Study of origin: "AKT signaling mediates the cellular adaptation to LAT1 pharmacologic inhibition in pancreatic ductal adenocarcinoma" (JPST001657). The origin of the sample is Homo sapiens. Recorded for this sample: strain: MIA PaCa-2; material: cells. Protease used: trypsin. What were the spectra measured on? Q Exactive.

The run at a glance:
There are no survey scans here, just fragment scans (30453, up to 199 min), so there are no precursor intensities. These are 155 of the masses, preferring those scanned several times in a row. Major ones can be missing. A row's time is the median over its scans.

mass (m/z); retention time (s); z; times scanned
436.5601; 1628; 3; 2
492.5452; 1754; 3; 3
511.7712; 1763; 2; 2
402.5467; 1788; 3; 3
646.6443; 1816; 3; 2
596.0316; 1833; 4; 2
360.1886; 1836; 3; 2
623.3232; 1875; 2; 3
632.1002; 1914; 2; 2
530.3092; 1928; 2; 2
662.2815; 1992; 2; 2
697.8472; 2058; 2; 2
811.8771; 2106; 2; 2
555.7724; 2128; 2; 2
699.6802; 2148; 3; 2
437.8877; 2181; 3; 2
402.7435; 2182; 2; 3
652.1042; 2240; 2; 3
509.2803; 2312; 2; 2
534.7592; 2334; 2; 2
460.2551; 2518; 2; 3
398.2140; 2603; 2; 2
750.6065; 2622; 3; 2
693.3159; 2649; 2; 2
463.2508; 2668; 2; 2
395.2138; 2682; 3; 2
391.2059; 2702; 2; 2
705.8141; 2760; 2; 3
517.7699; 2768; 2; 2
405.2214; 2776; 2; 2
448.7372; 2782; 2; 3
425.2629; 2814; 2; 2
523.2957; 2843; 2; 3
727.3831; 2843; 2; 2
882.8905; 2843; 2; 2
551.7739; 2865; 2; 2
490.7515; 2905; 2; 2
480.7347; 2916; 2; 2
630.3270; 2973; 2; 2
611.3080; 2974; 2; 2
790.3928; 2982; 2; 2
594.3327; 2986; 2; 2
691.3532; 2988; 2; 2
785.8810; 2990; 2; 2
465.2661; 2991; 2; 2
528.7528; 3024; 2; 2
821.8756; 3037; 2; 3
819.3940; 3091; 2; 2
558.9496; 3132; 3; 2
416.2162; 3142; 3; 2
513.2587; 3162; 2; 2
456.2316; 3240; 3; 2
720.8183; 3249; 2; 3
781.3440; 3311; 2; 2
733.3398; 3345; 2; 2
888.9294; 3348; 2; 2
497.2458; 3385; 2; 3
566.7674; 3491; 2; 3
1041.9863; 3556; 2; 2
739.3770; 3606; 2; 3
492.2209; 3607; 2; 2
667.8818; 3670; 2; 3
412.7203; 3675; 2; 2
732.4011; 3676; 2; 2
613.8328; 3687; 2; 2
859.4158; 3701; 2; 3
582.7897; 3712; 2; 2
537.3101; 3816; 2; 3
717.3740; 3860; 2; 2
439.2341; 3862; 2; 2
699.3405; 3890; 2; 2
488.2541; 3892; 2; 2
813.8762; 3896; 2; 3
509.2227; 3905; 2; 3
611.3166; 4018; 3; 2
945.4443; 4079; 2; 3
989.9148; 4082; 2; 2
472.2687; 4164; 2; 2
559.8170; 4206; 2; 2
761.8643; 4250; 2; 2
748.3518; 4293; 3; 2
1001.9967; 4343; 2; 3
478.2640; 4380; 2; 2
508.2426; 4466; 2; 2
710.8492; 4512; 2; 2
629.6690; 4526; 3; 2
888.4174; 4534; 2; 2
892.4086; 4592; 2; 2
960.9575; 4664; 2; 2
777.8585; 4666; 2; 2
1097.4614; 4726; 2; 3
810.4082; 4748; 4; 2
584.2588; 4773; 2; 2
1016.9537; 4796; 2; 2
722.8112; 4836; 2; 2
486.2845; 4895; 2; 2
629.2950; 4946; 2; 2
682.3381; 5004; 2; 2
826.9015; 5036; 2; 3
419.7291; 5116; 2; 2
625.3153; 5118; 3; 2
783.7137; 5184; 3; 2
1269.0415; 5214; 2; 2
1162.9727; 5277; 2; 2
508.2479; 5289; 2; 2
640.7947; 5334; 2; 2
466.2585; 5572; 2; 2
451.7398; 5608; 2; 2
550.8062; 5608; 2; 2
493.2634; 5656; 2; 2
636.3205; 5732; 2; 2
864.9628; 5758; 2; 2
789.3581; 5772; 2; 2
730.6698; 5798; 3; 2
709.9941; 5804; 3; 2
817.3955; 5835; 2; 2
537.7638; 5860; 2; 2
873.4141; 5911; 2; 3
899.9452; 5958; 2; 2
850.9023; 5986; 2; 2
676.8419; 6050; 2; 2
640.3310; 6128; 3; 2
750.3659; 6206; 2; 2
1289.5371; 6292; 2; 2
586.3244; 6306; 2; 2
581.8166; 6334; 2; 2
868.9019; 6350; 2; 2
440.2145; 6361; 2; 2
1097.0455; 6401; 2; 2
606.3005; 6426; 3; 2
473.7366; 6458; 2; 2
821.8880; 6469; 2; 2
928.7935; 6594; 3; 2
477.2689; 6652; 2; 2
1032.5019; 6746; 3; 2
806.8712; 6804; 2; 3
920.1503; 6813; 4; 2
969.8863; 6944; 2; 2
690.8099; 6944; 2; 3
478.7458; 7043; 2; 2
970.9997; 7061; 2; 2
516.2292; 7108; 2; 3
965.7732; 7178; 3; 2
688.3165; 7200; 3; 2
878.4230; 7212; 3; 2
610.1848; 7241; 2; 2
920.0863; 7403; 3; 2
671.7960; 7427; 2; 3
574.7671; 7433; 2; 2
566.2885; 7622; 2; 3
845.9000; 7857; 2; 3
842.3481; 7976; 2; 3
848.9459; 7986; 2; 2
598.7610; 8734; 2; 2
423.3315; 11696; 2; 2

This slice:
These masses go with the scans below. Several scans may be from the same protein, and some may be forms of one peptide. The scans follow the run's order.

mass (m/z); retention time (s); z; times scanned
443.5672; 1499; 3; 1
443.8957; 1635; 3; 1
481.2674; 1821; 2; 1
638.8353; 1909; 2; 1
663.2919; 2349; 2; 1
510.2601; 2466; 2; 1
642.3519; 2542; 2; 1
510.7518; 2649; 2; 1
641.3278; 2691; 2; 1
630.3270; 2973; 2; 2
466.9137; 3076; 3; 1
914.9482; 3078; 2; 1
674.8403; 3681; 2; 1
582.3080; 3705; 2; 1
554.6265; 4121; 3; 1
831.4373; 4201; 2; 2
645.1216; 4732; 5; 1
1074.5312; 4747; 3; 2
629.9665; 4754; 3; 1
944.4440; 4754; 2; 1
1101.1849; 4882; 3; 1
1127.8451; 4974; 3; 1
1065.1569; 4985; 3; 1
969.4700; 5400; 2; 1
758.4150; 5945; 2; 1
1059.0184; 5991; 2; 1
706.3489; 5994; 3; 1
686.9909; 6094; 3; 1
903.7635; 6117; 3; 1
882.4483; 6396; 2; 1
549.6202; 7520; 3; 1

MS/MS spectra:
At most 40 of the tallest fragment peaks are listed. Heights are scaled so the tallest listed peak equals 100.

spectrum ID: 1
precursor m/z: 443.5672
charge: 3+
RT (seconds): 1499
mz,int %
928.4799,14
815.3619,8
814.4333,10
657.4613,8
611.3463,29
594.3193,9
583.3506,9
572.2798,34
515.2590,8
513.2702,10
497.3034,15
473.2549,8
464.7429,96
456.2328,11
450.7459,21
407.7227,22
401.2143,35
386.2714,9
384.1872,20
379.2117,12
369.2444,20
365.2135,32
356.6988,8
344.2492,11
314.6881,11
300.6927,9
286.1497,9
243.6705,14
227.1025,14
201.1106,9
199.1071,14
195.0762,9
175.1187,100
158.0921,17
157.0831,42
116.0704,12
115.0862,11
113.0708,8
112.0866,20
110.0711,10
ID: (tmt)-RQNEGNPER
Confidence: 0.99
Source protein: Periphilin-1 (PPHLN1, Q8NEY8)
Fragment annotation: R-17 immonium 112.0866, y1-17 158.0921, y1 175.1187, internal PE-28 199.1071, y3(2+) 201.1106, internal PE 227.1025, y2-18 286.1497, b3(2+) 314.6881, b4(2+) 379.2117, y3-17 384.1872, b1 386.2714, y3 401.2143, b5(2+) 407.7227, b6-17(2+) 456.2328, b6(2+) 464.7429, b2-17 497.3034, b7(2+) 513.2702, y4 515.2590, y5 572.2798, b3-17 611.3463, b5 814.4333, y7 815.3619, b6 928.4799

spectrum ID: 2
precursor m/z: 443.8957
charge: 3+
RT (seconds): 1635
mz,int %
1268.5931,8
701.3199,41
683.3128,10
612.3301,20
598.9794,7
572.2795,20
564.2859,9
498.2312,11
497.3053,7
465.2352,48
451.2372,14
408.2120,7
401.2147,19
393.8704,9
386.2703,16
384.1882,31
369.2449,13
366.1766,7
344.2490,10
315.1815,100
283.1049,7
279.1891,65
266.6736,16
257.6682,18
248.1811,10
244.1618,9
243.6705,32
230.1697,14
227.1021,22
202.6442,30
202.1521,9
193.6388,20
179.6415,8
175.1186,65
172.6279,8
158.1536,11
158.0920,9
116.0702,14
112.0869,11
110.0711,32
Against scan 1, this peptide measures about 0.99 Da heavier. The peaks in common include that scan's b1, y1, y3 and y5. Moved by the same mass, divided by the ion's charge: scan 1's b3(2+) to 315.1815, b5(2+) to 408.2120, b6(2+) to 465.2352.
ID: (tmt)-RQN(deam)EGNPER
Confidence: 0.99
Source protein: Periphilin-1 (PPHLN1, Q8NEY8)
Fragment annotation: R-17 immonium 112.0869, y1-17 158.0920, y1 175.1186, b1(2+) 193.6388, internal PE 227.1021, intact tag 230.1697, b2(2+) 257.6682, b3(2+) 315.1815, y3-17 384.1882, b1 386.2703, y3 401.2147, b5(2+) 408.2120, b6(2+) 465.2352, b2-17 497.3053, y4-17 498.2312, y5 572.2795, b3-17 612.3301, y6-18 683.3128, y6 701.3199

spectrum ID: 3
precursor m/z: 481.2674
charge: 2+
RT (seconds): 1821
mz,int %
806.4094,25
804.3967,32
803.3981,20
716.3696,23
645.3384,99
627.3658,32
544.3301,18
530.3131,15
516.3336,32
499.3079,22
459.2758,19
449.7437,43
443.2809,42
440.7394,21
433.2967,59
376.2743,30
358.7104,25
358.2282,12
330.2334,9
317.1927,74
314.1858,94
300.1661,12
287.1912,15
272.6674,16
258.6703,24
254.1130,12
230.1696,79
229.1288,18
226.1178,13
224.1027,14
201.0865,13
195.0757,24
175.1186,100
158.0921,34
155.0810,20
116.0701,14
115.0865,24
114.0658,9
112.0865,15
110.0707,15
ID: (tmt)-GATADAAR
Confidence: 0.95
Source protein: Inositol 1,4,5-trisphosphate receptor-interacting protein (ITPRIP, Q8IWB1)
Fragment annotation: R-17 immonium 112.0865, y1-17 158.0921, y1 175.1186, y2-17 229.1288, intact tag 230.1696, b1 287.1912, y3-17 300.1661, y3 317.1927, a2 330.2334, b2 358.2282, b3 459.2758, b4 530.3131, b5 645.3384, b6 716.3696

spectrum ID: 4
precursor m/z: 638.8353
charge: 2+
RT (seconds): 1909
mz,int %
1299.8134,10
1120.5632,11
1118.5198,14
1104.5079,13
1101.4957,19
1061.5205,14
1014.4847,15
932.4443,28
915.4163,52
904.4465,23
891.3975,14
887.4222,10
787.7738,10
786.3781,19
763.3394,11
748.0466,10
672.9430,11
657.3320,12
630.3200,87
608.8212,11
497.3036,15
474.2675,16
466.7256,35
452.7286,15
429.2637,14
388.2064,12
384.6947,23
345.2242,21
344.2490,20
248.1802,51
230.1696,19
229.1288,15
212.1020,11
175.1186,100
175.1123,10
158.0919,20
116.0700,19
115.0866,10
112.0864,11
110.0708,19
ID: (tmt)-RQC(cam)EEVAR
Confidence: 0.85
Alternative assignments: another sequence or form [0.15]
Source protein: Galactokinase (GALK1, P51570)
Fragment annotation: R-17 immonium 112.0864, y1-17 158.0919, y1 175.1186, y2-17 229.1288, intact tag 230.1696, y3 345.2242, b5(2+) 466.7256, y4 474.2675, b2-17 497.3036, prec-17(2+) 630.3200, b3-17 657.3320, y6 763.3394, b4-17 786.3781, y7 891.3975, a5 904.4465, b5-17 915.4163, b5 932.4443, b6-17 1014.4847

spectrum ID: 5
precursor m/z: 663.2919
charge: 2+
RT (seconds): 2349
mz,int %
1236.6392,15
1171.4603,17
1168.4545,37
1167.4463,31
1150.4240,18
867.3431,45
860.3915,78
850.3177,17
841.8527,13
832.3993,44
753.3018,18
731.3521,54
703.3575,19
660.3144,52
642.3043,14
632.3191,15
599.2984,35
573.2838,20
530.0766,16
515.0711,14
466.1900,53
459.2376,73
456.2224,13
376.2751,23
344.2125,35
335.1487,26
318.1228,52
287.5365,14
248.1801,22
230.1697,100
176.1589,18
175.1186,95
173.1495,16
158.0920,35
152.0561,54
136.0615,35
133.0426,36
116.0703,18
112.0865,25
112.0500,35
ID: (tmt)-NDNSAEMC(cam)R
Confidence: 0.99
Source protein: Tumor necrosis factor receptor superfamily member 10A (TNFRSF10A, O00220)
Fragment annotation: R-17 immonium 112.0865, C(cam) immonium 133.0426, y1-17 158.0920, y1 175.1186, intact tag 230.1697, y2-17 318.1228, y2 335.1487, b1 344.2125, b2 459.2376, y3 466.1900, b3 573.2838, a4 632.3191, b4-18 642.3043, b4 660.3144, a5 703.3575, b5 731.3521, y6 753.3018, a6 832.3993, y7-17 850.3177, b6 860.3915, y7 867.3431

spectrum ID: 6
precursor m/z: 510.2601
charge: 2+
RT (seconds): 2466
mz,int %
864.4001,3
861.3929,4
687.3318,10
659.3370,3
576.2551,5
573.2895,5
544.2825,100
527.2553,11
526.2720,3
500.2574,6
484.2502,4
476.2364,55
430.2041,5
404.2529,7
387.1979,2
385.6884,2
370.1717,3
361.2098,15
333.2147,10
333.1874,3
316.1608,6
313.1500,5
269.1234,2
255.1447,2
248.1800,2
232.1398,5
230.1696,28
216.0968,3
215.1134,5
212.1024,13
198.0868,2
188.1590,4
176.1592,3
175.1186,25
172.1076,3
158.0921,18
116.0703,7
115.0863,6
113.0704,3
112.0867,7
ID: (tmt)-MDPNTGR
Confidence: 0.99
Source protein: Isoform 3 of Heterogeneous nuclear ribonucleoprotein A/B (HNRNPAB, Q99729-3) (or a close relative)
Fragment annotation: R-17 immonium 112.0867, y1-17 158.0921, y1 175.1186, internal NT-18 198.0868, internal PN 212.1024, y2-17 215.1134, internal NT 216.0968, intact tag 230.1696, y2 232.1398, internal PNT 313.1500, y3-17 316.1608, y3 333.1874, a1 333.2147, b1 361.2098, internal PNTG 370.1717, y4-17 430.2041, b2 476.2364, y5-18 526.2720, y5-17 527.2553, y5 544.2825, b3 573.2895, a4 659.3370, b4 687.3318

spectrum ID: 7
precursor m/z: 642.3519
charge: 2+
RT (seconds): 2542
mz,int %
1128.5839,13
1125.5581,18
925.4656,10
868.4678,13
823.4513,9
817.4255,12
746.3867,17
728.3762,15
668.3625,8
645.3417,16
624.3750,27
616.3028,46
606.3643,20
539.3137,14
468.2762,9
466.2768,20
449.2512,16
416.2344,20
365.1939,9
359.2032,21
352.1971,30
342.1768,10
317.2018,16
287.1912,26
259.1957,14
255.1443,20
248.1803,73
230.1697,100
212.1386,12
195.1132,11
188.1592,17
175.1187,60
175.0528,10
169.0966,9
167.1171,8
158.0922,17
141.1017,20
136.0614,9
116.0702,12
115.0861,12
ID: no peptide assigned

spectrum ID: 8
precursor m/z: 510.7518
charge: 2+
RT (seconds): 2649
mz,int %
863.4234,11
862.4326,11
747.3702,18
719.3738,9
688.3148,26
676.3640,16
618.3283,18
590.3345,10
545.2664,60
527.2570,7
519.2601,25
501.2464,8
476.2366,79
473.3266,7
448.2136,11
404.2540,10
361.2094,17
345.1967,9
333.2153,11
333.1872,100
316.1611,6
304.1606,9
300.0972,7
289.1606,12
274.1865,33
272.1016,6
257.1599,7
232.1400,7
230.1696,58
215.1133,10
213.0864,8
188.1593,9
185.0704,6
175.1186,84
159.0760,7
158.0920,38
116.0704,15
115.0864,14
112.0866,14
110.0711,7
Compared with scan 6, the neutral mass is about 0.98 Da heavier. The peaks in common include scan 6's b1, b2, y1, y2 and y3. Moved by the same mass: that scan's b4 to 688.3148, y5 to 545.2664.
ID: (tmt)-MDPN(deam)TGR
Confidence: 0.99
Source protein: Isoform 3 of Heterogeneous nuclear ribonucleoprotein A/B (HNRNPAB, Q99729-3) (or a close relative)
Fragment annotation: R-17 immonium 112.0866, y1-17 158.0920, internal TG 159.0760, y1 175.1186, internal DP 213.0864, y2-17 215.1133, intact tag 230.1696, y2 232.1400, y3-17 316.1611, y3 333.1872, a1 333.2153, b1 361.2094, y4 448.2136, b2 476.2366, y5-18 527.2570, y5 545.2664, b4 688.3148

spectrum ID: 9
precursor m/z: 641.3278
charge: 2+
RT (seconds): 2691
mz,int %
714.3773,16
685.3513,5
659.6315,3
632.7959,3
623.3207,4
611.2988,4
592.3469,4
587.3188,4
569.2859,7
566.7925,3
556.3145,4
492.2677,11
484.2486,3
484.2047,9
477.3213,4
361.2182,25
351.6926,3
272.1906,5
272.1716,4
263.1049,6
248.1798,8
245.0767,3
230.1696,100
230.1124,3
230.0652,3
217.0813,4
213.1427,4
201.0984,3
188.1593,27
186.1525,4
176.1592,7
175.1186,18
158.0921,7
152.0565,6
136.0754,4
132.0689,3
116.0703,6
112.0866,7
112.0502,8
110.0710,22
ID: unidentified

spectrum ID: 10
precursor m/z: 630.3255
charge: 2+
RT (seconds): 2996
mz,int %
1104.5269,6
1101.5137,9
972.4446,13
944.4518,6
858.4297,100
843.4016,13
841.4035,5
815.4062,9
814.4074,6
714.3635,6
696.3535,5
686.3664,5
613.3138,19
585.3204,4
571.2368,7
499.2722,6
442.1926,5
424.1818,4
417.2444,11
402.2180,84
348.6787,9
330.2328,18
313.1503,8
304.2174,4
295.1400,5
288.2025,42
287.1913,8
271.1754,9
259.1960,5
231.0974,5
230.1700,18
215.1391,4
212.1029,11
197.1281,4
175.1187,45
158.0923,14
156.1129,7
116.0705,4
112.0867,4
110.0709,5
ID: (tmt)-GDPNTEEIR
Confidence: 0.99
Source protein: Alpha-taxilin (TXLNA, P40222)
Fragment annotation: R-17 immonium 112.0867, y1-17 158.0923, y1 175.1187, internal PN 212.1029, intact tag 230.1700, internal TE 231.0974, a1 259.1960, y2-17 271.1754, b1 287.1913, y2 288.2025, internal PNT-18 295.1400, internal PNT 313.1503, b2 402.2180, y3 417.2444, internal PNTE 442.1926, b3 499.2722, internal PNTEE 571.2368, a4 585.3204, b4 613.3138, a5 686.3664, b5-18 696.3535, b5 714.3635, a6 815.4062, y7-17 841.4035, b6 843.4016, y7 858.4297, a7 944.4518, b7 972.4446

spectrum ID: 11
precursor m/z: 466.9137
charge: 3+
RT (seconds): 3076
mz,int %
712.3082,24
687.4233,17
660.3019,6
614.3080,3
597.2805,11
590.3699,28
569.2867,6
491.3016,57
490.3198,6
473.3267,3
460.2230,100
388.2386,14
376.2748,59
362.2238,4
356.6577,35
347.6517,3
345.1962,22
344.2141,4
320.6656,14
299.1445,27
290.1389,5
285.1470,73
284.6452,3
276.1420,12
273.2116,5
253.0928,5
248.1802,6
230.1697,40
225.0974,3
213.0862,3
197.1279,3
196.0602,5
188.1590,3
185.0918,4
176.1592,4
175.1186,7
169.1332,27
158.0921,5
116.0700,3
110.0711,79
ID: (tmt)-DDHDPVDK(tmt)
Confidence: 0.99
Source protein: Heterogeneous nuclear ribonucleoproteins A2/B1 (HNRNPA2B1, P22626)
Fragment annotation: H immonium 110.0711, internal PV-28 169.1332, internal DP-28 185.0918, internal PV 197.1279, internal DP 213.0862, internal DH-28 225.0974, intact tag 230.1697, internal DH 253.0928, b3-18(2+) 290.1389, b3(2+) 299.1445, y4(2+) 344.2141, b1 345.1962, b4-18(2+) 347.6517, b4(2+) 356.6577, y1 376.2748, b2 460.2230, y2 491.3016, a3 569.2867, y3 590.3699, b3 597.2805, y4 687.4233, b4 712.3082

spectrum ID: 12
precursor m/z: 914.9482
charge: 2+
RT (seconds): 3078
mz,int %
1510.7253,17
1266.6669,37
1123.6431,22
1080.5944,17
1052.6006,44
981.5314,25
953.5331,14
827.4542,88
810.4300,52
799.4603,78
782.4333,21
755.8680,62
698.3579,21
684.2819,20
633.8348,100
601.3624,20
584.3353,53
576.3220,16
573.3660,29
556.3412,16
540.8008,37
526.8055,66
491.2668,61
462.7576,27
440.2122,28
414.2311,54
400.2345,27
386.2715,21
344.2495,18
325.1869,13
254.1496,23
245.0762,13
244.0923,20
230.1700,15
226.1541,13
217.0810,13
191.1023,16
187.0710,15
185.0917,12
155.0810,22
ID: (tmt)-RSQPEPGVADEDQTA
Confidence: 0.99
Source protein: Ribonuclease P protein subunit p25 (RPP25, Q9BUL9)
Fragment annotation: internal PG 155.0810, internal AD 187.0710, y2 191.1023, internal DE-28 217.0810, intact tag 230.1700, internal DQ 244.0923, internal DE 245.0762, internal PGV 254.1496, internal PGVA 325.1869, b1 386.2715, internal PGVAD 440.2122, b7(2+) 491.2668, b8(2+) 540.8008, a3 573.3660, b9(2+) 576.3220, b3-17 584.3353, b3 601.3624, b10(2+) 633.8348, b11(2+) 698.3579, b12(2+) 755.8680, a5 799.4603, b5-17 810.4300, b5 827.4542, a7 953.5331, b7 981.5314, a8 1052.6006, b8 1080.5944, b10 1266.6669, b12 1510.7253

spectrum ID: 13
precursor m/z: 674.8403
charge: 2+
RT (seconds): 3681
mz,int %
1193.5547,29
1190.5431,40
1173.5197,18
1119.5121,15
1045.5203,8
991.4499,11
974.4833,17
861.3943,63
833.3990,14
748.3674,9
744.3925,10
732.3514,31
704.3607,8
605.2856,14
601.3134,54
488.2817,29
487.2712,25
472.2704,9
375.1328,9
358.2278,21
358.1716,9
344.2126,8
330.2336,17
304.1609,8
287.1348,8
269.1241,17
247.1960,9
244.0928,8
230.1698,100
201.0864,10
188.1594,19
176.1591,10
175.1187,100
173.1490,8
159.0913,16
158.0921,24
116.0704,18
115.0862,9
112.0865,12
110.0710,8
ID: (tmt)-QENMELAER
Confidence: 0.99
Source protein: Alpha-taxilin (TXLNA, P40222)
Fragment annotation: R-17 immonium 112.0865, y1-17 158.0921, y1 175.1187, internal AE 201.0864, intact tag 230.1698, internal EN 244.0928, y2-17 287.1348, y2 304.1609, a1 330.2336, y3-17 358.1716, b1 358.2278, internal ENM 375.1328, b2 487.2712, y4 488.2817, b3 601.3134, a4 704.3607, b4 732.3514, y6 748.3674, a5 833.3990, b5 861.3943, b6 974.4833, y8 991.4499, b7 1045.5203

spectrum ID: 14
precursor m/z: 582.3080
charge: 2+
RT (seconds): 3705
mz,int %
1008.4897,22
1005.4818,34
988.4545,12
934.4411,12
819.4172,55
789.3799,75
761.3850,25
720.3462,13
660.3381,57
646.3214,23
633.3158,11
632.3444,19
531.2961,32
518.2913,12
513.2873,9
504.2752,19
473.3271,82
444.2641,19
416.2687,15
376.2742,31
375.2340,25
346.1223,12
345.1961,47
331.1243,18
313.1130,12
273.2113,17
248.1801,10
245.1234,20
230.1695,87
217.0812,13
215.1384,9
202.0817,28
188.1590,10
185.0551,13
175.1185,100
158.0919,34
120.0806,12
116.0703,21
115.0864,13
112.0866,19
ID: (tmt)-DVSEELSR
Confidence: 0.99
Source protein: Alpha-taxilin (TXLNA, P40222)
Fragment annotation: R-17 immonium 112.0866, y1-17 158.0919, y1 175.1185, internal SE 217.0812, intact tag 230.1695, y2-17 245.1234, b1 345.1961, internal SEE 346.1223, y3 375.2340, a2 416.2687, b2 444.2641, y4 504.2752, b3-18 513.2873, b3 531.2961, a4 632.3444, y5 633.3158, b4 660.3381, y6 720.3462, a5 761.3850, b5 789.3799, y7 819.4172

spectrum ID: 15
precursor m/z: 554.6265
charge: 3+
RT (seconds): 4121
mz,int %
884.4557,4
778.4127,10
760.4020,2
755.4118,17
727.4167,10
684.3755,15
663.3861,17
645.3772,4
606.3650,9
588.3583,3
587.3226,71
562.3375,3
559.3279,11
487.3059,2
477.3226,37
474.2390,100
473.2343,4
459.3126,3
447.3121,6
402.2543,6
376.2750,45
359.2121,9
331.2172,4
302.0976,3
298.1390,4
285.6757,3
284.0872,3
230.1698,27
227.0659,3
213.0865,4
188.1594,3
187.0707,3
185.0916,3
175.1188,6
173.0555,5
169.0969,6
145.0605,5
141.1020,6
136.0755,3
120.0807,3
ID: (tmt)-EDLPAEN(deam)GETK(tmt)
Confidence: 0.99
Source protein: Non-histone chromosomal protein HMG-14 (HMGN1, P05114)
Fragment annotation: internal PA-28 141.1020, internal N(deam)G-28 145.0605, internal PA 169.0969, internal N(deam)G 173.0555, internal GE 187.0707, intact tag 230.1698, internal EN(deam)G-18 284.0872, internal PAE 298.1390, internal EN(deam)G 302.0976, a1 331.2172, b1 359.2121, y1 376.2750, y2-18 459.3126, b2 474.2390, y2 477.3226, a3 559.3279, b3 587.3226, y3-18 588.3583, y3 606.3650, y4-18 645.3772, y4 663.3861, b4 684.3755, a5 727.4167, b5 755.4118, y5-18 760.4020, y5 778.4127, b6 884.4557

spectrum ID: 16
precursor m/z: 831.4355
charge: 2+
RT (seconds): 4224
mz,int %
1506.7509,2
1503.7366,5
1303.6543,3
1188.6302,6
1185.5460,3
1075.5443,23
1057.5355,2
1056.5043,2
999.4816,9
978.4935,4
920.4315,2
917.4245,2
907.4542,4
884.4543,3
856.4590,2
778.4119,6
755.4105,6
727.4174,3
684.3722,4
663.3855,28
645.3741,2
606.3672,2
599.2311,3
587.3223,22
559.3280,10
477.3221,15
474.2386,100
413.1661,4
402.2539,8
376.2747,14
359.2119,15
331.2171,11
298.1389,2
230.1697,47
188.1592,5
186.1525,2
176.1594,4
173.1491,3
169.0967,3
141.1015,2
The same neutral mass as scan 15, in a different charge state, but 2 min later. The peaks in common include that scan's b4, b5, b6, y1, y2, y3, y4 and y5.
ID: (tmt)-EDLPAEN(deam)GETK(tmt)
Confidence: 0.99
Source protein: Non-histone chromosomal protein HMG-14 (HMGN1, P05114)
Fragment annotation: internal PA-28 141.1015, internal PA 169.0967, intact tag 230.1697, internal PAE 298.1389, a1 331.2171, b1 359.2119, y1 376.2747, internal PAEN(deam) 413.1661, b2 474.2386, y2 477.3221, a3 559.3280, b3 587.3223, internal PAEN(deam)GE 599.2311, y3 606.3672, y4-18 645.3741, y4 663.3855, b4 684.3722, a5 727.4174, b5 755.4105, y5 778.4119, a6 856.4590, b6 884.4543, y6 907.4542, y7 978.4935, b7 999.4816, b8 1056.5043, y8-18 1057.5355, y8 1075.5443, b9 1185.5460, y9 1188.6302, y10 1303.6543

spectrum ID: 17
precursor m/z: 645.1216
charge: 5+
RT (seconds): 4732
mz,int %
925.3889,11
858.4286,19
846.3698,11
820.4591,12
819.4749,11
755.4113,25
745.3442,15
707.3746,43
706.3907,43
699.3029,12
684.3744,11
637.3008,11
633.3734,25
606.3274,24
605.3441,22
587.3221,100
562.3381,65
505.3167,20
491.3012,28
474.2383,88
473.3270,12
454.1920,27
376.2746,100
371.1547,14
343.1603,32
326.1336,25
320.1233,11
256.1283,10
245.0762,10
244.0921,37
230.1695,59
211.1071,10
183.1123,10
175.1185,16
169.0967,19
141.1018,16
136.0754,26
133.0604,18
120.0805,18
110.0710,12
Relative to scan 15, the neutral mass is about 1559.71 Da heavier. Recurring here: that scan's b2, b3, b4, b5 and y1.
ID: (tmt)-EDLPAEN(deam)GETK(tmt)TEESPASDEAGEK(tmt)
Confidence: 0.75
Alternative assignments: another sequence or form [0.25]
Source protein: Non-histone chromosomal protein HMG-14 (HMGN1, P05114), if the peptide is right
Fragment annotation: internal PA-28 141.1018, internal PA 169.0967, intact tag 230.1695, internal EN(deam) 245.0762, internal SPA 256.1283, internal SPAS 343.1603, internal PASD 371.1547, y1 376.2746, b2 474.2383, y2 505.3167, y3 562.3381, b3 587.3221, y4 633.3734, b4 684.3744, b5 755.4113

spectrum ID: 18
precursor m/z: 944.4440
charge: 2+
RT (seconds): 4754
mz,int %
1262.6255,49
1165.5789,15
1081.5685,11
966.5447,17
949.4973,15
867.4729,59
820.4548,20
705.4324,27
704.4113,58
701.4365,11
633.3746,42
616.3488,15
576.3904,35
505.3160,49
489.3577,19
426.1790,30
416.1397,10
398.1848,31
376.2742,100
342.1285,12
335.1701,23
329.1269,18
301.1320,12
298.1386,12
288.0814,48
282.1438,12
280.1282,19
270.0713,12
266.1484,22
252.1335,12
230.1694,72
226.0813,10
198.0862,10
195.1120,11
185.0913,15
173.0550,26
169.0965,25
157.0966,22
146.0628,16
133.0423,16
ID: (ac)-ASPPAC(cam)PSEEDESLK(tmt)
Confidence: 0.99
Source protein: cAMP-dependent protein kinase type I-beta regulatory subunit (PRKAR1B, P31321)
Fragment annotation: C(cam) immonium 133.0423, intact tag 230.1694, internal PPA 266.1484, b3-18 280.1282, internal SPP 282.1438, b3 298.1386, internal PAC(cam) 329.1269, y1 376.2742, internal PPAC(cam) 426.1790, y2 489.3577, y3 576.3904, y4 705.4324, y5 820.4548, y6 949.4973, y8 1165.5789, y9 1262.6255

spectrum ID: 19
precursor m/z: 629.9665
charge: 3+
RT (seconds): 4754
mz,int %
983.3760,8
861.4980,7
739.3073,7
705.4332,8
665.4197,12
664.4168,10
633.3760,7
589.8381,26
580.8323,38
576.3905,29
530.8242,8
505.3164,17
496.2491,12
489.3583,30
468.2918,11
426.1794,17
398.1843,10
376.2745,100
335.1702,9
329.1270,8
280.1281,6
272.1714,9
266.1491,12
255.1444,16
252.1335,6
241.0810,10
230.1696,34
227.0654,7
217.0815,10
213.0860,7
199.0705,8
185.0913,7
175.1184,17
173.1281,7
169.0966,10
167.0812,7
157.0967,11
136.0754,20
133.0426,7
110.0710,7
Same neutral mass as scan 18, in a different charge state and at about the same time. Recurring here: scan 18's y1, y2, y3 and y4.
ID: (ac)-ASPPAC(cam)PSEEDESLK(tmt)
Confidence: 0.90
Source protein: cAMP-dependent protein kinase type I-beta regulatory subunit (PRKAR1B, P31321)
Fragment annotation: C(cam) immonium 133.0426, intact tag 230.1696, internal PPA 266.1491, b3-18 280.1281, internal PAC(cam) 329.1270, y1 376.2745, internal PPAC(cam) 426.1794, y2 489.3583, y3 576.3905, y4 705.4332

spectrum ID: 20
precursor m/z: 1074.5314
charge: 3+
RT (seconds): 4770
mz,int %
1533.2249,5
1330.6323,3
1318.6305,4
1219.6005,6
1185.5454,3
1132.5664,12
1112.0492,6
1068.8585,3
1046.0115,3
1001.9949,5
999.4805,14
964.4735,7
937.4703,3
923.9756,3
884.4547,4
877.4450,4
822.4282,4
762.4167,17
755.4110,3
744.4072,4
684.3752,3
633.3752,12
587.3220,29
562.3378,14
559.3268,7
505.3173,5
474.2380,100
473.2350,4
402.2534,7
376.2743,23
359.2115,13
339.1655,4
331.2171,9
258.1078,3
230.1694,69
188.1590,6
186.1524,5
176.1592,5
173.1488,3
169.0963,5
Compared with scan 15, this peptide measures about 1559.71 Da heavier. Recurring here: scan 15's b1, b2, b3, b4, b5, b6 and y1.
ID: (tmt)-EDLPAEN(deam)GETK(tmt)TEESPASDEAGEK(tmt)
Confidence: 0.99
Source protein: Non-histone chromosomal protein HMG-14 (HMGN1, P05114)
Fragment annotation: internal PA 169.0963, intact tag 230.1694, internal EAG 258.1078, a1 331.2171, b1 359.2115, y1 376.2743, b2 474.2380, y2 505.3173, a3 559.3268, y3 562.3378, b3 587.3220, y4 633.3752, b4 684.3752, y5-18 744.4072, b5 755.4110, y5 762.4167, b11(2+) 822.4282, y6 877.4450, b6 884.4547, b13(2+) 937.4703, y7 964.4735, b7 999.4805, b14(2+) 1001.9949, prec-17(3+) 1068.8585, y17(2+) 1112.0492, y9 1132.5664, b9 1185.5454, y10 1219.6005, b21(2+) 1330.6323

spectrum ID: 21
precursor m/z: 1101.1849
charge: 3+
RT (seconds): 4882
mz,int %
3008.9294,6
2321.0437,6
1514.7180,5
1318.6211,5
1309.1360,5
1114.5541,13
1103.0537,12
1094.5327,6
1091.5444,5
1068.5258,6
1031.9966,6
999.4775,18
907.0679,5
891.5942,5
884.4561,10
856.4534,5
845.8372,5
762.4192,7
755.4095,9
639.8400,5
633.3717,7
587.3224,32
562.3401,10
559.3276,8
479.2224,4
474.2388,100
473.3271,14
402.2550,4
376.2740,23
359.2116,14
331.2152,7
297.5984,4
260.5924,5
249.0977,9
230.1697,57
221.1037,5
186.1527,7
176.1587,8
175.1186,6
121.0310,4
Compared with scan 20, the neutral mass is about 79.96 Da heavier. Recurring here: scan 20's b3, b5, b6, b7, y1, y3, y4 and y5.
ID: (tmt)-EDLPAEN(deam)GET(ph)K(tmt)TEESPASDEAGEK(tmt)
Confidence: 0.90
Source protein: Non-histone chromosomal protein HMG-14 (HMGN1, P05114)
Fragment annotation: intact tag 230.1697, a1 331.2152, b1 359.2116, y1 376.2740, b2 474.2388, a3 559.3276, y3 562.3401, b3 587.3224, y4 633.3717, b5 755.4095, y5 762.4192, a6 856.4534, b6 884.4561, b7 999.4775, prec-98(3+) 1068.5258, y17-98(2+) 1103.0537, y9-18 1114.5541, y21-98(2+) 1309.1360, b17-17 2321.0437

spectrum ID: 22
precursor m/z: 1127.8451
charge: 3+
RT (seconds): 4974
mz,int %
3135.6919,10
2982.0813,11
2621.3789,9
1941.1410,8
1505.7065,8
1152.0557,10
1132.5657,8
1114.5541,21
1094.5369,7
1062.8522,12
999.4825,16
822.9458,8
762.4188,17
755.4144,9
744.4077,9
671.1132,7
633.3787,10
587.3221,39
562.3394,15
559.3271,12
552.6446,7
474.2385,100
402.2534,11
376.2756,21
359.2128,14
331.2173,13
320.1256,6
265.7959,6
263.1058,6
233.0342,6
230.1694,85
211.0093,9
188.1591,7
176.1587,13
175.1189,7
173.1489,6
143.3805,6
Compared with scan 21, the neutral mass is about 79.98 Da heavier. The peaks in common include that scan's b2, b3, b5, b7, y1, y3, y4 and y5.
ID: (tmt)-EDLPAEN(deam)GET(ph)K(tmt)T(ph)EESPASDEAGEK(tmt)
Confidence: 0.65
Alternative assignments: (tmt)-EDLPAENGETK(tmt)T(ph)EES(ph)PASDEAGEK(tmt) via the M+1 peak [0.15]; (tmt)-EDLPAENGETK(tmt)TEES(ph)PAS(ph)DEAGEK(tmt) via the M+1 peak [0.05]; another sequence or form [0.15]
Source protein: Non-histone chromosomal protein HMG-14 (HMGN1, P05114)
Fragment annotation (top candidate): intact tag 230.1694, a1 331.2173, b1 359.2128, y1 376.2756, b2 474.2385, a3 559.3271, y3 562.3394, b3 587.3221, y4 633.3787, y5-18 744.4077, b5 755.4144, y5 762.4188, b7 999.4825, y9-18 1114.5541, y9 1132.5657

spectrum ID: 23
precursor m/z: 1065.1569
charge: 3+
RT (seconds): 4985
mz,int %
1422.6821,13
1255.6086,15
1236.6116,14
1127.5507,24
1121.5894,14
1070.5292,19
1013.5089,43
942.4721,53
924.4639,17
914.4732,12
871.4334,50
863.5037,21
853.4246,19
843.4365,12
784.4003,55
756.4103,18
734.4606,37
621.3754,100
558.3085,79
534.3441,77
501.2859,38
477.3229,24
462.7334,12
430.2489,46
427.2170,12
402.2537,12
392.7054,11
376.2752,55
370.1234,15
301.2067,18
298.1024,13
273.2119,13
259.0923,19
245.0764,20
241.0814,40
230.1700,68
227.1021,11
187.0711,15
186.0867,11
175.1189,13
ID: (tmt)-AEAGPESAAGGQEEEEGEDEEELSGTK(tmt)
Confidence: 0.99
Source protein: Zinc finger CCCH-type with G patch domain-containing protein (ZGPAT, Q8N5A5)
Fragment annotation: internal GQ 186.0867, internal EG 187.0711, internal PE 227.1021, intact tag 230.1700, internal EE-18 241.0814, internal ED 245.0764, internal EE 259.0923, a1 273.2119, b1 301.2067, y1 376.2752, a2 402.2537, b2 430.2489, y2 477.3229, b3 501.2859, y3 534.3441, b4 558.3085, y4 621.3754, y5 734.4606, a6 756.4103, b6 784.4003, a7 843.4365, b7-18 853.4246, y6 863.5037, b7 871.4334, a8 914.4732, b8-18 924.4639, b8 942.4721, b9 1013.5089, b10 1070.5292, y8 1121.5894, b11 1127.5507, y9 1236.6116, b12 1255.6086, y11 1422.6821

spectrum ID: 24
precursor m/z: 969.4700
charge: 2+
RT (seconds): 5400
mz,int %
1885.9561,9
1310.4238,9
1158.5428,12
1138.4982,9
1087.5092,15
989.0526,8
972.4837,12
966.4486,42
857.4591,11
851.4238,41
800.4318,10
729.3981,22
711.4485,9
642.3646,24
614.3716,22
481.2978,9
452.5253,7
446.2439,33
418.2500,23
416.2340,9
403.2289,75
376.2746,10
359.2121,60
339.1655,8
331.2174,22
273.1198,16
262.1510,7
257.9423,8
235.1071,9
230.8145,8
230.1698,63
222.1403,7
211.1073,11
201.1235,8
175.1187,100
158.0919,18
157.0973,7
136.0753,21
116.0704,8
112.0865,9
ID: (tmt)-ESPVSAGN(deam)DAYVDLDR
Confidence: 0.99
Source protein: Protein Hook homolog 3 (HOOK3, Q86VS8)
Fragment annotation: R-17 immonium 112.0865, Y immonium 136.0753, y1-17 158.0919, y1 175.1187, intact tag 230.1698, internal AY 235.1071, y2-17 273.1198, a1 331.2174, b1 359.2121, y3 403.2289, a2 418.2500, b2 446.2439, a4 614.3716, b4 642.3646, b5 729.3981, b6 800.4318, y7 851.4238, b7 857.4591, y8 966.4486, b8 972.4837, b9 1087.5092, y10 1138.4982, b10 1158.5428

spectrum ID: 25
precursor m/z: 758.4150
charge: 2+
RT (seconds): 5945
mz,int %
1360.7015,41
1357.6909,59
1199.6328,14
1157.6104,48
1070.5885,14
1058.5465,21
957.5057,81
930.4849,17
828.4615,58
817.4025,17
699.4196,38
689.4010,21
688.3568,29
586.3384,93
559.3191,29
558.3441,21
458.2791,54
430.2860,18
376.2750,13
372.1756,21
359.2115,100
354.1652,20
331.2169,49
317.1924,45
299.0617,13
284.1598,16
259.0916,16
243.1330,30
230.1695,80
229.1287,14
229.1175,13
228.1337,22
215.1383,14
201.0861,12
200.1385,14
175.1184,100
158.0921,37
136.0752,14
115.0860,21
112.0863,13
ID: (tmt)-EVQLEELEAAR
Confidence: 0.99
Source protein: Galactokinase (GALK1, P51570)
Fragment annotation: R-17 immonium 112.0863, y1-17 158.0921, y1 175.1184, internal VQ-28 200.1385, internal EA 201.0861, internal LE-28 215.1383, internal VQ 228.1337, y2-17 229.1287, intact tag 230.1695, internal LE 243.1330, internal EE 259.0916, y3 317.1924, a1 331.2169, internal LEE-18 354.1652, b1 359.2115, internal LEE 372.1756, a2 430.2860, b2 458.2791, a3 558.3441, y5 559.3191, b3 586.3384, y6 688.3568, b4 699.4196, y7 817.4025, b5 828.4615, y8 930.4849, b6 957.5057, y9 1058.5465, b7 1070.5885, y10 1157.6104, b8 1199.6328

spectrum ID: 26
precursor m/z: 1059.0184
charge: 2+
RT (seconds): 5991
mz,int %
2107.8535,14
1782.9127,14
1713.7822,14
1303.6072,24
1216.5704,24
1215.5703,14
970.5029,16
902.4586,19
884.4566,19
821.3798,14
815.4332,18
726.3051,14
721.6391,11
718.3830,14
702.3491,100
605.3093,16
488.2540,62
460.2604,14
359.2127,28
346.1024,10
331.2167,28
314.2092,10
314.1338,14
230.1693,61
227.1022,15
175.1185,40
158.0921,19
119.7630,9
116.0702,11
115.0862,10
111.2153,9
ID: (tmt)-EEVDLSPAPESEVEAMR
Confidence: 0.99
Source protein: Protein AAR2 homolog (AAR2, Q9Y312)
Fragment annotation: y1-17 158.0921, y1 175.1185, internal PE 227.1022, intact tag 230.1693, internal PES 314.1338, a1 331.2167, b1 359.2127, a2 460.2604, b2 488.2540, y5 605.3093, b4 702.3491, b5 815.4332, y7 821.3798, b6-18 884.4566, b6 902.4586, y11 1215.5703

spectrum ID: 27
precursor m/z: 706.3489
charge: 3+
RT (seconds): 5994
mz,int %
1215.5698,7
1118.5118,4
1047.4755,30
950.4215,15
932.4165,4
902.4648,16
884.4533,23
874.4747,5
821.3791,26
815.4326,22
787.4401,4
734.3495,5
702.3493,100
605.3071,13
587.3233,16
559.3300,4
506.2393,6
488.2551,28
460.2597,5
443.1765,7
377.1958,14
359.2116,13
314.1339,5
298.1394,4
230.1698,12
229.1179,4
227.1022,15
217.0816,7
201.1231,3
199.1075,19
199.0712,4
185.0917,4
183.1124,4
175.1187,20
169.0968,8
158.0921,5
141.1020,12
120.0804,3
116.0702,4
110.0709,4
Same neutral mass as scan 26, at another charge and at about the same time. The peaks in common include scan 26's b2, b4, b5, b6, y1, y5, y7 and y11.
ID: (tmt)-EEVDLSPAPESEVEAMR
Confidence: 0.99
Source protein: Protein AAR2 homolog (AAR2, Q9Y312)
Fragment annotation: internal PA-28 141.1020, y1-17 158.0921, internal PA 169.0968, y1 175.1187, internal LS-18 183.1124, internal SP 185.0917, internal ES-18 199.0712, internal PE-28 199.1075, internal LS 201.1231, internal ES 217.0816, internal PE 227.1022, internal EV 229.1179, intact tag 230.1698, internal APE 298.1394, internal PES 314.1339, b1 359.2116, y3 377.1958, internal PESE 443.1765, a2 460.2597, b2 488.2551, y4 506.2393, a3 559.3300, b3 587.3233, y5 605.3071, b4 702.3493, y6 734.3495, a5 787.4401, b5 815.4326, y7 821.3791, a6 874.4747, b6-18 884.4533, b6 902.4648, y8-18 932.4165, y8 950.4215, y9 1047.4755, y10 1118.5118, y11 1215.5698

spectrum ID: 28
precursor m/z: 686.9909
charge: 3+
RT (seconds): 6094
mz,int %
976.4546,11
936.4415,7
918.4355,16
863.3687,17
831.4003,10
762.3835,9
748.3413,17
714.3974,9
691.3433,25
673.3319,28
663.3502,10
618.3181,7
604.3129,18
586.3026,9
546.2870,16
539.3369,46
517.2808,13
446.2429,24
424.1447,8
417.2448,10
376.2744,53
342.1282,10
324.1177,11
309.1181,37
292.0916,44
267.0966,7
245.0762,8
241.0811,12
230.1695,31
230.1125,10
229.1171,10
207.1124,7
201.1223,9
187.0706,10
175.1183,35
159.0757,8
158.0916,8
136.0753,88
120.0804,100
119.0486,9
ID: (tmt)-TDASSASSFLDSDELER
Confidence: 0.99
Source protein: RNA-binding protein 39 (RBM39, Q14498)
Fragment annotation: F immonium 120.0804, y1-17 158.0916, internal AS 159.0757, y1 175.1183, internal DA 187.0706, internal LD-28 201.1223, internal LD 229.1171, intact tag 230.1695, internal DE 245.0762, y3 417.2448, b2 446.2429, b3 517.2808, y4 546.2870, b4-18 586.3026, b4 604.3129, a5 663.3502, b5-18 673.3319, b5 691.3433, y6 748.3413, b6 762.3835, b7-18 831.4003, y7 863.3687, b8-18 918.4355, b8 936.4415, y8 976.4546

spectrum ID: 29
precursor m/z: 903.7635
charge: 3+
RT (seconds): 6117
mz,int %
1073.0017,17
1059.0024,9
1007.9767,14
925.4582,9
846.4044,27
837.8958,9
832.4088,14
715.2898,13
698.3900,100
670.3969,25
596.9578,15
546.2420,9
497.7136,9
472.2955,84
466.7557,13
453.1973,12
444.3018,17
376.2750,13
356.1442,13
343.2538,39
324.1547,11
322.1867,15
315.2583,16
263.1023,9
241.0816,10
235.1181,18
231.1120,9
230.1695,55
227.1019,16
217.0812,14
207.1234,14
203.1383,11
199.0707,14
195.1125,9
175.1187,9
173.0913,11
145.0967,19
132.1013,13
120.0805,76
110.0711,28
ID: (tmt)-LEPEPHEEDRTEPPEEFDTAL
Confidence: 0.90
Source protein: PH domain leucine-rich repeat-containing protein phosphatase 2 (PHLPP2, Q6ZVD8)
Fragment annotation: H immonium 110.0711, F immonium 120.0805, y1 132.1013, internal TA-28 145.0967, internal TA 173.0913, internal PP 195.1125, internal DT-18 199.0707, y2 203.1383, internal PH-28 207.1234, internal DT 217.0812, internal EP 227.1019, intact tag 230.1695, internal PH 235.1181, internal FD 263.1023, a1 315.2583, internal PEP 324.1547, b1 343.2538, internal EPE 356.1442, a2 444.3018, internal EPEP 453.1973, b6(2+) 466.7557, b2 472.2955, a4 670.3969, b4 698.3900, internal PPEEFD 715.2898, b12-17(2+) 837.8958, b12(2+) 846.4044, b15(2+) 1007.9767

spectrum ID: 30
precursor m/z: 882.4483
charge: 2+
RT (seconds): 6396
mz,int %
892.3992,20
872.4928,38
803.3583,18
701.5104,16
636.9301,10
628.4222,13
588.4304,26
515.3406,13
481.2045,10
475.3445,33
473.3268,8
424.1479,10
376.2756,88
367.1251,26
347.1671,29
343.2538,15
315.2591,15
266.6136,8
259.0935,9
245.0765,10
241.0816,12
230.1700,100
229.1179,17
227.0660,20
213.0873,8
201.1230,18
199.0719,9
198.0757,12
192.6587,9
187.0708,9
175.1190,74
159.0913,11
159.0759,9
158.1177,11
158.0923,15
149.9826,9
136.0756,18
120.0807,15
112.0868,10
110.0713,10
ID: (tmt)-ITALEDISTEDGDR
Confidence: 0.80
Alternative assignments: another sequence or form [0.20]
Source protein: Centromere/kinetochore protein zw10 homolog (ZW10, O43264), if the peptide is right
Fragment annotation: R-17 immonium 112.0868, y1-17 158.0923, y1 175.1190, intact tag 230.1700, a1 315.2591, b1 343.2538, y3 347.1671, b3 515.3406, b4 628.4222, b6 872.4928, y8 892.3992

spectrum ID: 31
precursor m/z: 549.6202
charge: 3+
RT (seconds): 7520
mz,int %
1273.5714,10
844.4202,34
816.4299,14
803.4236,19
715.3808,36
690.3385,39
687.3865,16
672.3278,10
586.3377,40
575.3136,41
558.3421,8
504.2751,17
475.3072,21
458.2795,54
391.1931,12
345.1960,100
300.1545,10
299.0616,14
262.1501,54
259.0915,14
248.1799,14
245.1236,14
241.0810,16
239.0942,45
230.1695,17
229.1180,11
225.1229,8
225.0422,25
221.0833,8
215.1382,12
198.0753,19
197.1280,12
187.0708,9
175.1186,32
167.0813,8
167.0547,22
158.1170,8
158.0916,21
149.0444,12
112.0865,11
ID: (tmt)-N(deam)LQEEIDALESR
Confidence: 0.99
Source protein: Prefoldin subunit 4 (PFDN4, Q9NQP4)
Fragment annotation: R-17 immonium 112.0865, y1-17 158.0916, y1 175.1186, internal DA 187.0708, internal ID 229.1180, intact tag 230.1695, internal EE-18 241.0810, y2-17 245.1236, internal EE 259.0915, y2 262.1501, internal IDA 300.1545, b1 345.1960, y3 391.1931, b2 458.2795, y4 504.2751, a3 558.3421, y5 575.3136, b3 586.3377, y6-18 672.3278, a4 687.3865, y6 690.3385, b4 715.3808, y7 803.4236, a5 816.4299, b5 844.4202

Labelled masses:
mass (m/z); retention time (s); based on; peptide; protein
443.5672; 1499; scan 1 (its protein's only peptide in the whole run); (tmt)-RQNEGNPER; PPHLN1 (rests on one peptide)
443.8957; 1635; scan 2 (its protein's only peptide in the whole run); (tmt)-RQN(deam)EGNPER; PPHLN1 (rests on one peptide)
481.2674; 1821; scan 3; (tmt)-GATADAAR; ITPRIP
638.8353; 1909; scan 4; (tmt)-RQC(cam)EEVAR; GALK1
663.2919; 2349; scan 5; (tmt)-NDNSAEMC(cam)R; TNFRSF10A
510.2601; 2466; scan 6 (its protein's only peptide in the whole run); (tmt)-MDPNTGR; HNRNPAB (or a close relative) (rests on one peptide)
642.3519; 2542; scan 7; unknown; -
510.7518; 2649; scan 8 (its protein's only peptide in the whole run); (tmt)-MDPN(deam)TGR; HNRNPAB (or a close relative) (rests on one peptide)
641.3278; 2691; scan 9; unknown; -
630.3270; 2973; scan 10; (tmt)-GDPNTEEIR; TXLNA
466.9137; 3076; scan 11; (tmt)-DDHDPVDK(tmt); HNRNPA2B1
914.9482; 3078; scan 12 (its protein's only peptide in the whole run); (tmt)-RSQPEPGVADEDQTA; RPP25 (rests on one peptide)
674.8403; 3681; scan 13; (tmt)-QENMELAER; TXLNA
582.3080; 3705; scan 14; (tmt)-DVSEELSR; TXLNA
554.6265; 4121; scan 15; (tmt)-EDLPAEN(deam)GETK(tmt); HMGN1
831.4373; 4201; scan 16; (tmt)-EDLPAEN(deam)GETK(tmt); HMGN1
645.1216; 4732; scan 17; (tmt)-EDLPAEN(deam)GETK(tmt)TEESPASDEAGEK(tmt) (uncertain); HMGN1, if the peptide is right
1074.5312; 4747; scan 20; (tmt)-EDLPAEN(deam)GETK(tmt)TEESPASDEAGEK(tmt); HMGN1
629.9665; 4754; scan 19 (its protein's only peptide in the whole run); (ac)-ASPPAC(cam)PSEEDESLK(tmt); PRKAR1B (rests on one peptide)
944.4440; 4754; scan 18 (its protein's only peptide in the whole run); (ac)-ASPPAC(cam)PSEEDESLK(tmt); PRKAR1B (rests on one peptide)
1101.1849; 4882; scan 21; (tmt)-EDLPAEN(deam)GET(ph)K(tmt)TEESPASDEAGEK(tmt); HMGN1
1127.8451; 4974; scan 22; (tmt)-EDLPAEN(deam)GET(ph)K(tmt)T(ph)EESPASDEAGEK(tmt) (modification uncertain); HMGN1
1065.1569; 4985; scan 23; (tmt)-AEAGPESAAGGQEEEEGEDEEELSGTK(tmt); ZGPAT
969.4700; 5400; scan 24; (tmt)-ESPVSAGN(deam)DAYVDLDR; HOOK3
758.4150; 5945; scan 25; (tmt)-EVQLEELEAAR; GALK1
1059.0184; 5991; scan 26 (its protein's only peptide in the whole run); (tmt)-EEVDLSPAPESEVEAMR; AAR2 (rests on one peptide)
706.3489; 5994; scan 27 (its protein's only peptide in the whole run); (tmt)-EEVDLSPAPESEVEAMR; AAR2 (rests on one peptide)
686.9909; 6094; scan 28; (tmt)-TDASSASSFLDSDELER; RBM39
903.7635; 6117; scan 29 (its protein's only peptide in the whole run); (tmt)-LEPEPHEEDRTEPPEEFDTAL; PHLPP2 (rests on one peptide)
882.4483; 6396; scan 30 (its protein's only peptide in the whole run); (tmt)-ITALEDISTEDGDR (uncertain); ZW10, if the peptide is right (rests on one peptide)
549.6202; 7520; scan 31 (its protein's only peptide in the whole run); (tmt)-N(deam)LQEEIDALESR; PFDN4 (rests on one peptide)

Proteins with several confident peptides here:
- Scans 4 and 25: 2 peptides of Galactokinase (GALK1, P51570). These scans cover residues 241-248 and 257-267 of its 392 residues.
- Scans 10, 13 and 14: 3 peptides of Alpha-taxilin (TXLNA, P40222). These scans cover residues 70-77, 138-146 and 300-308 of its 546 residues.
- Scans 15, 16, 20, 21 and 22: 2 peptides of Non-histone chromosomal protein HMG-14 (HMGN1, P05114). These scans cover residues 72-95 of its 100 residues. Scan 17 may belong here too.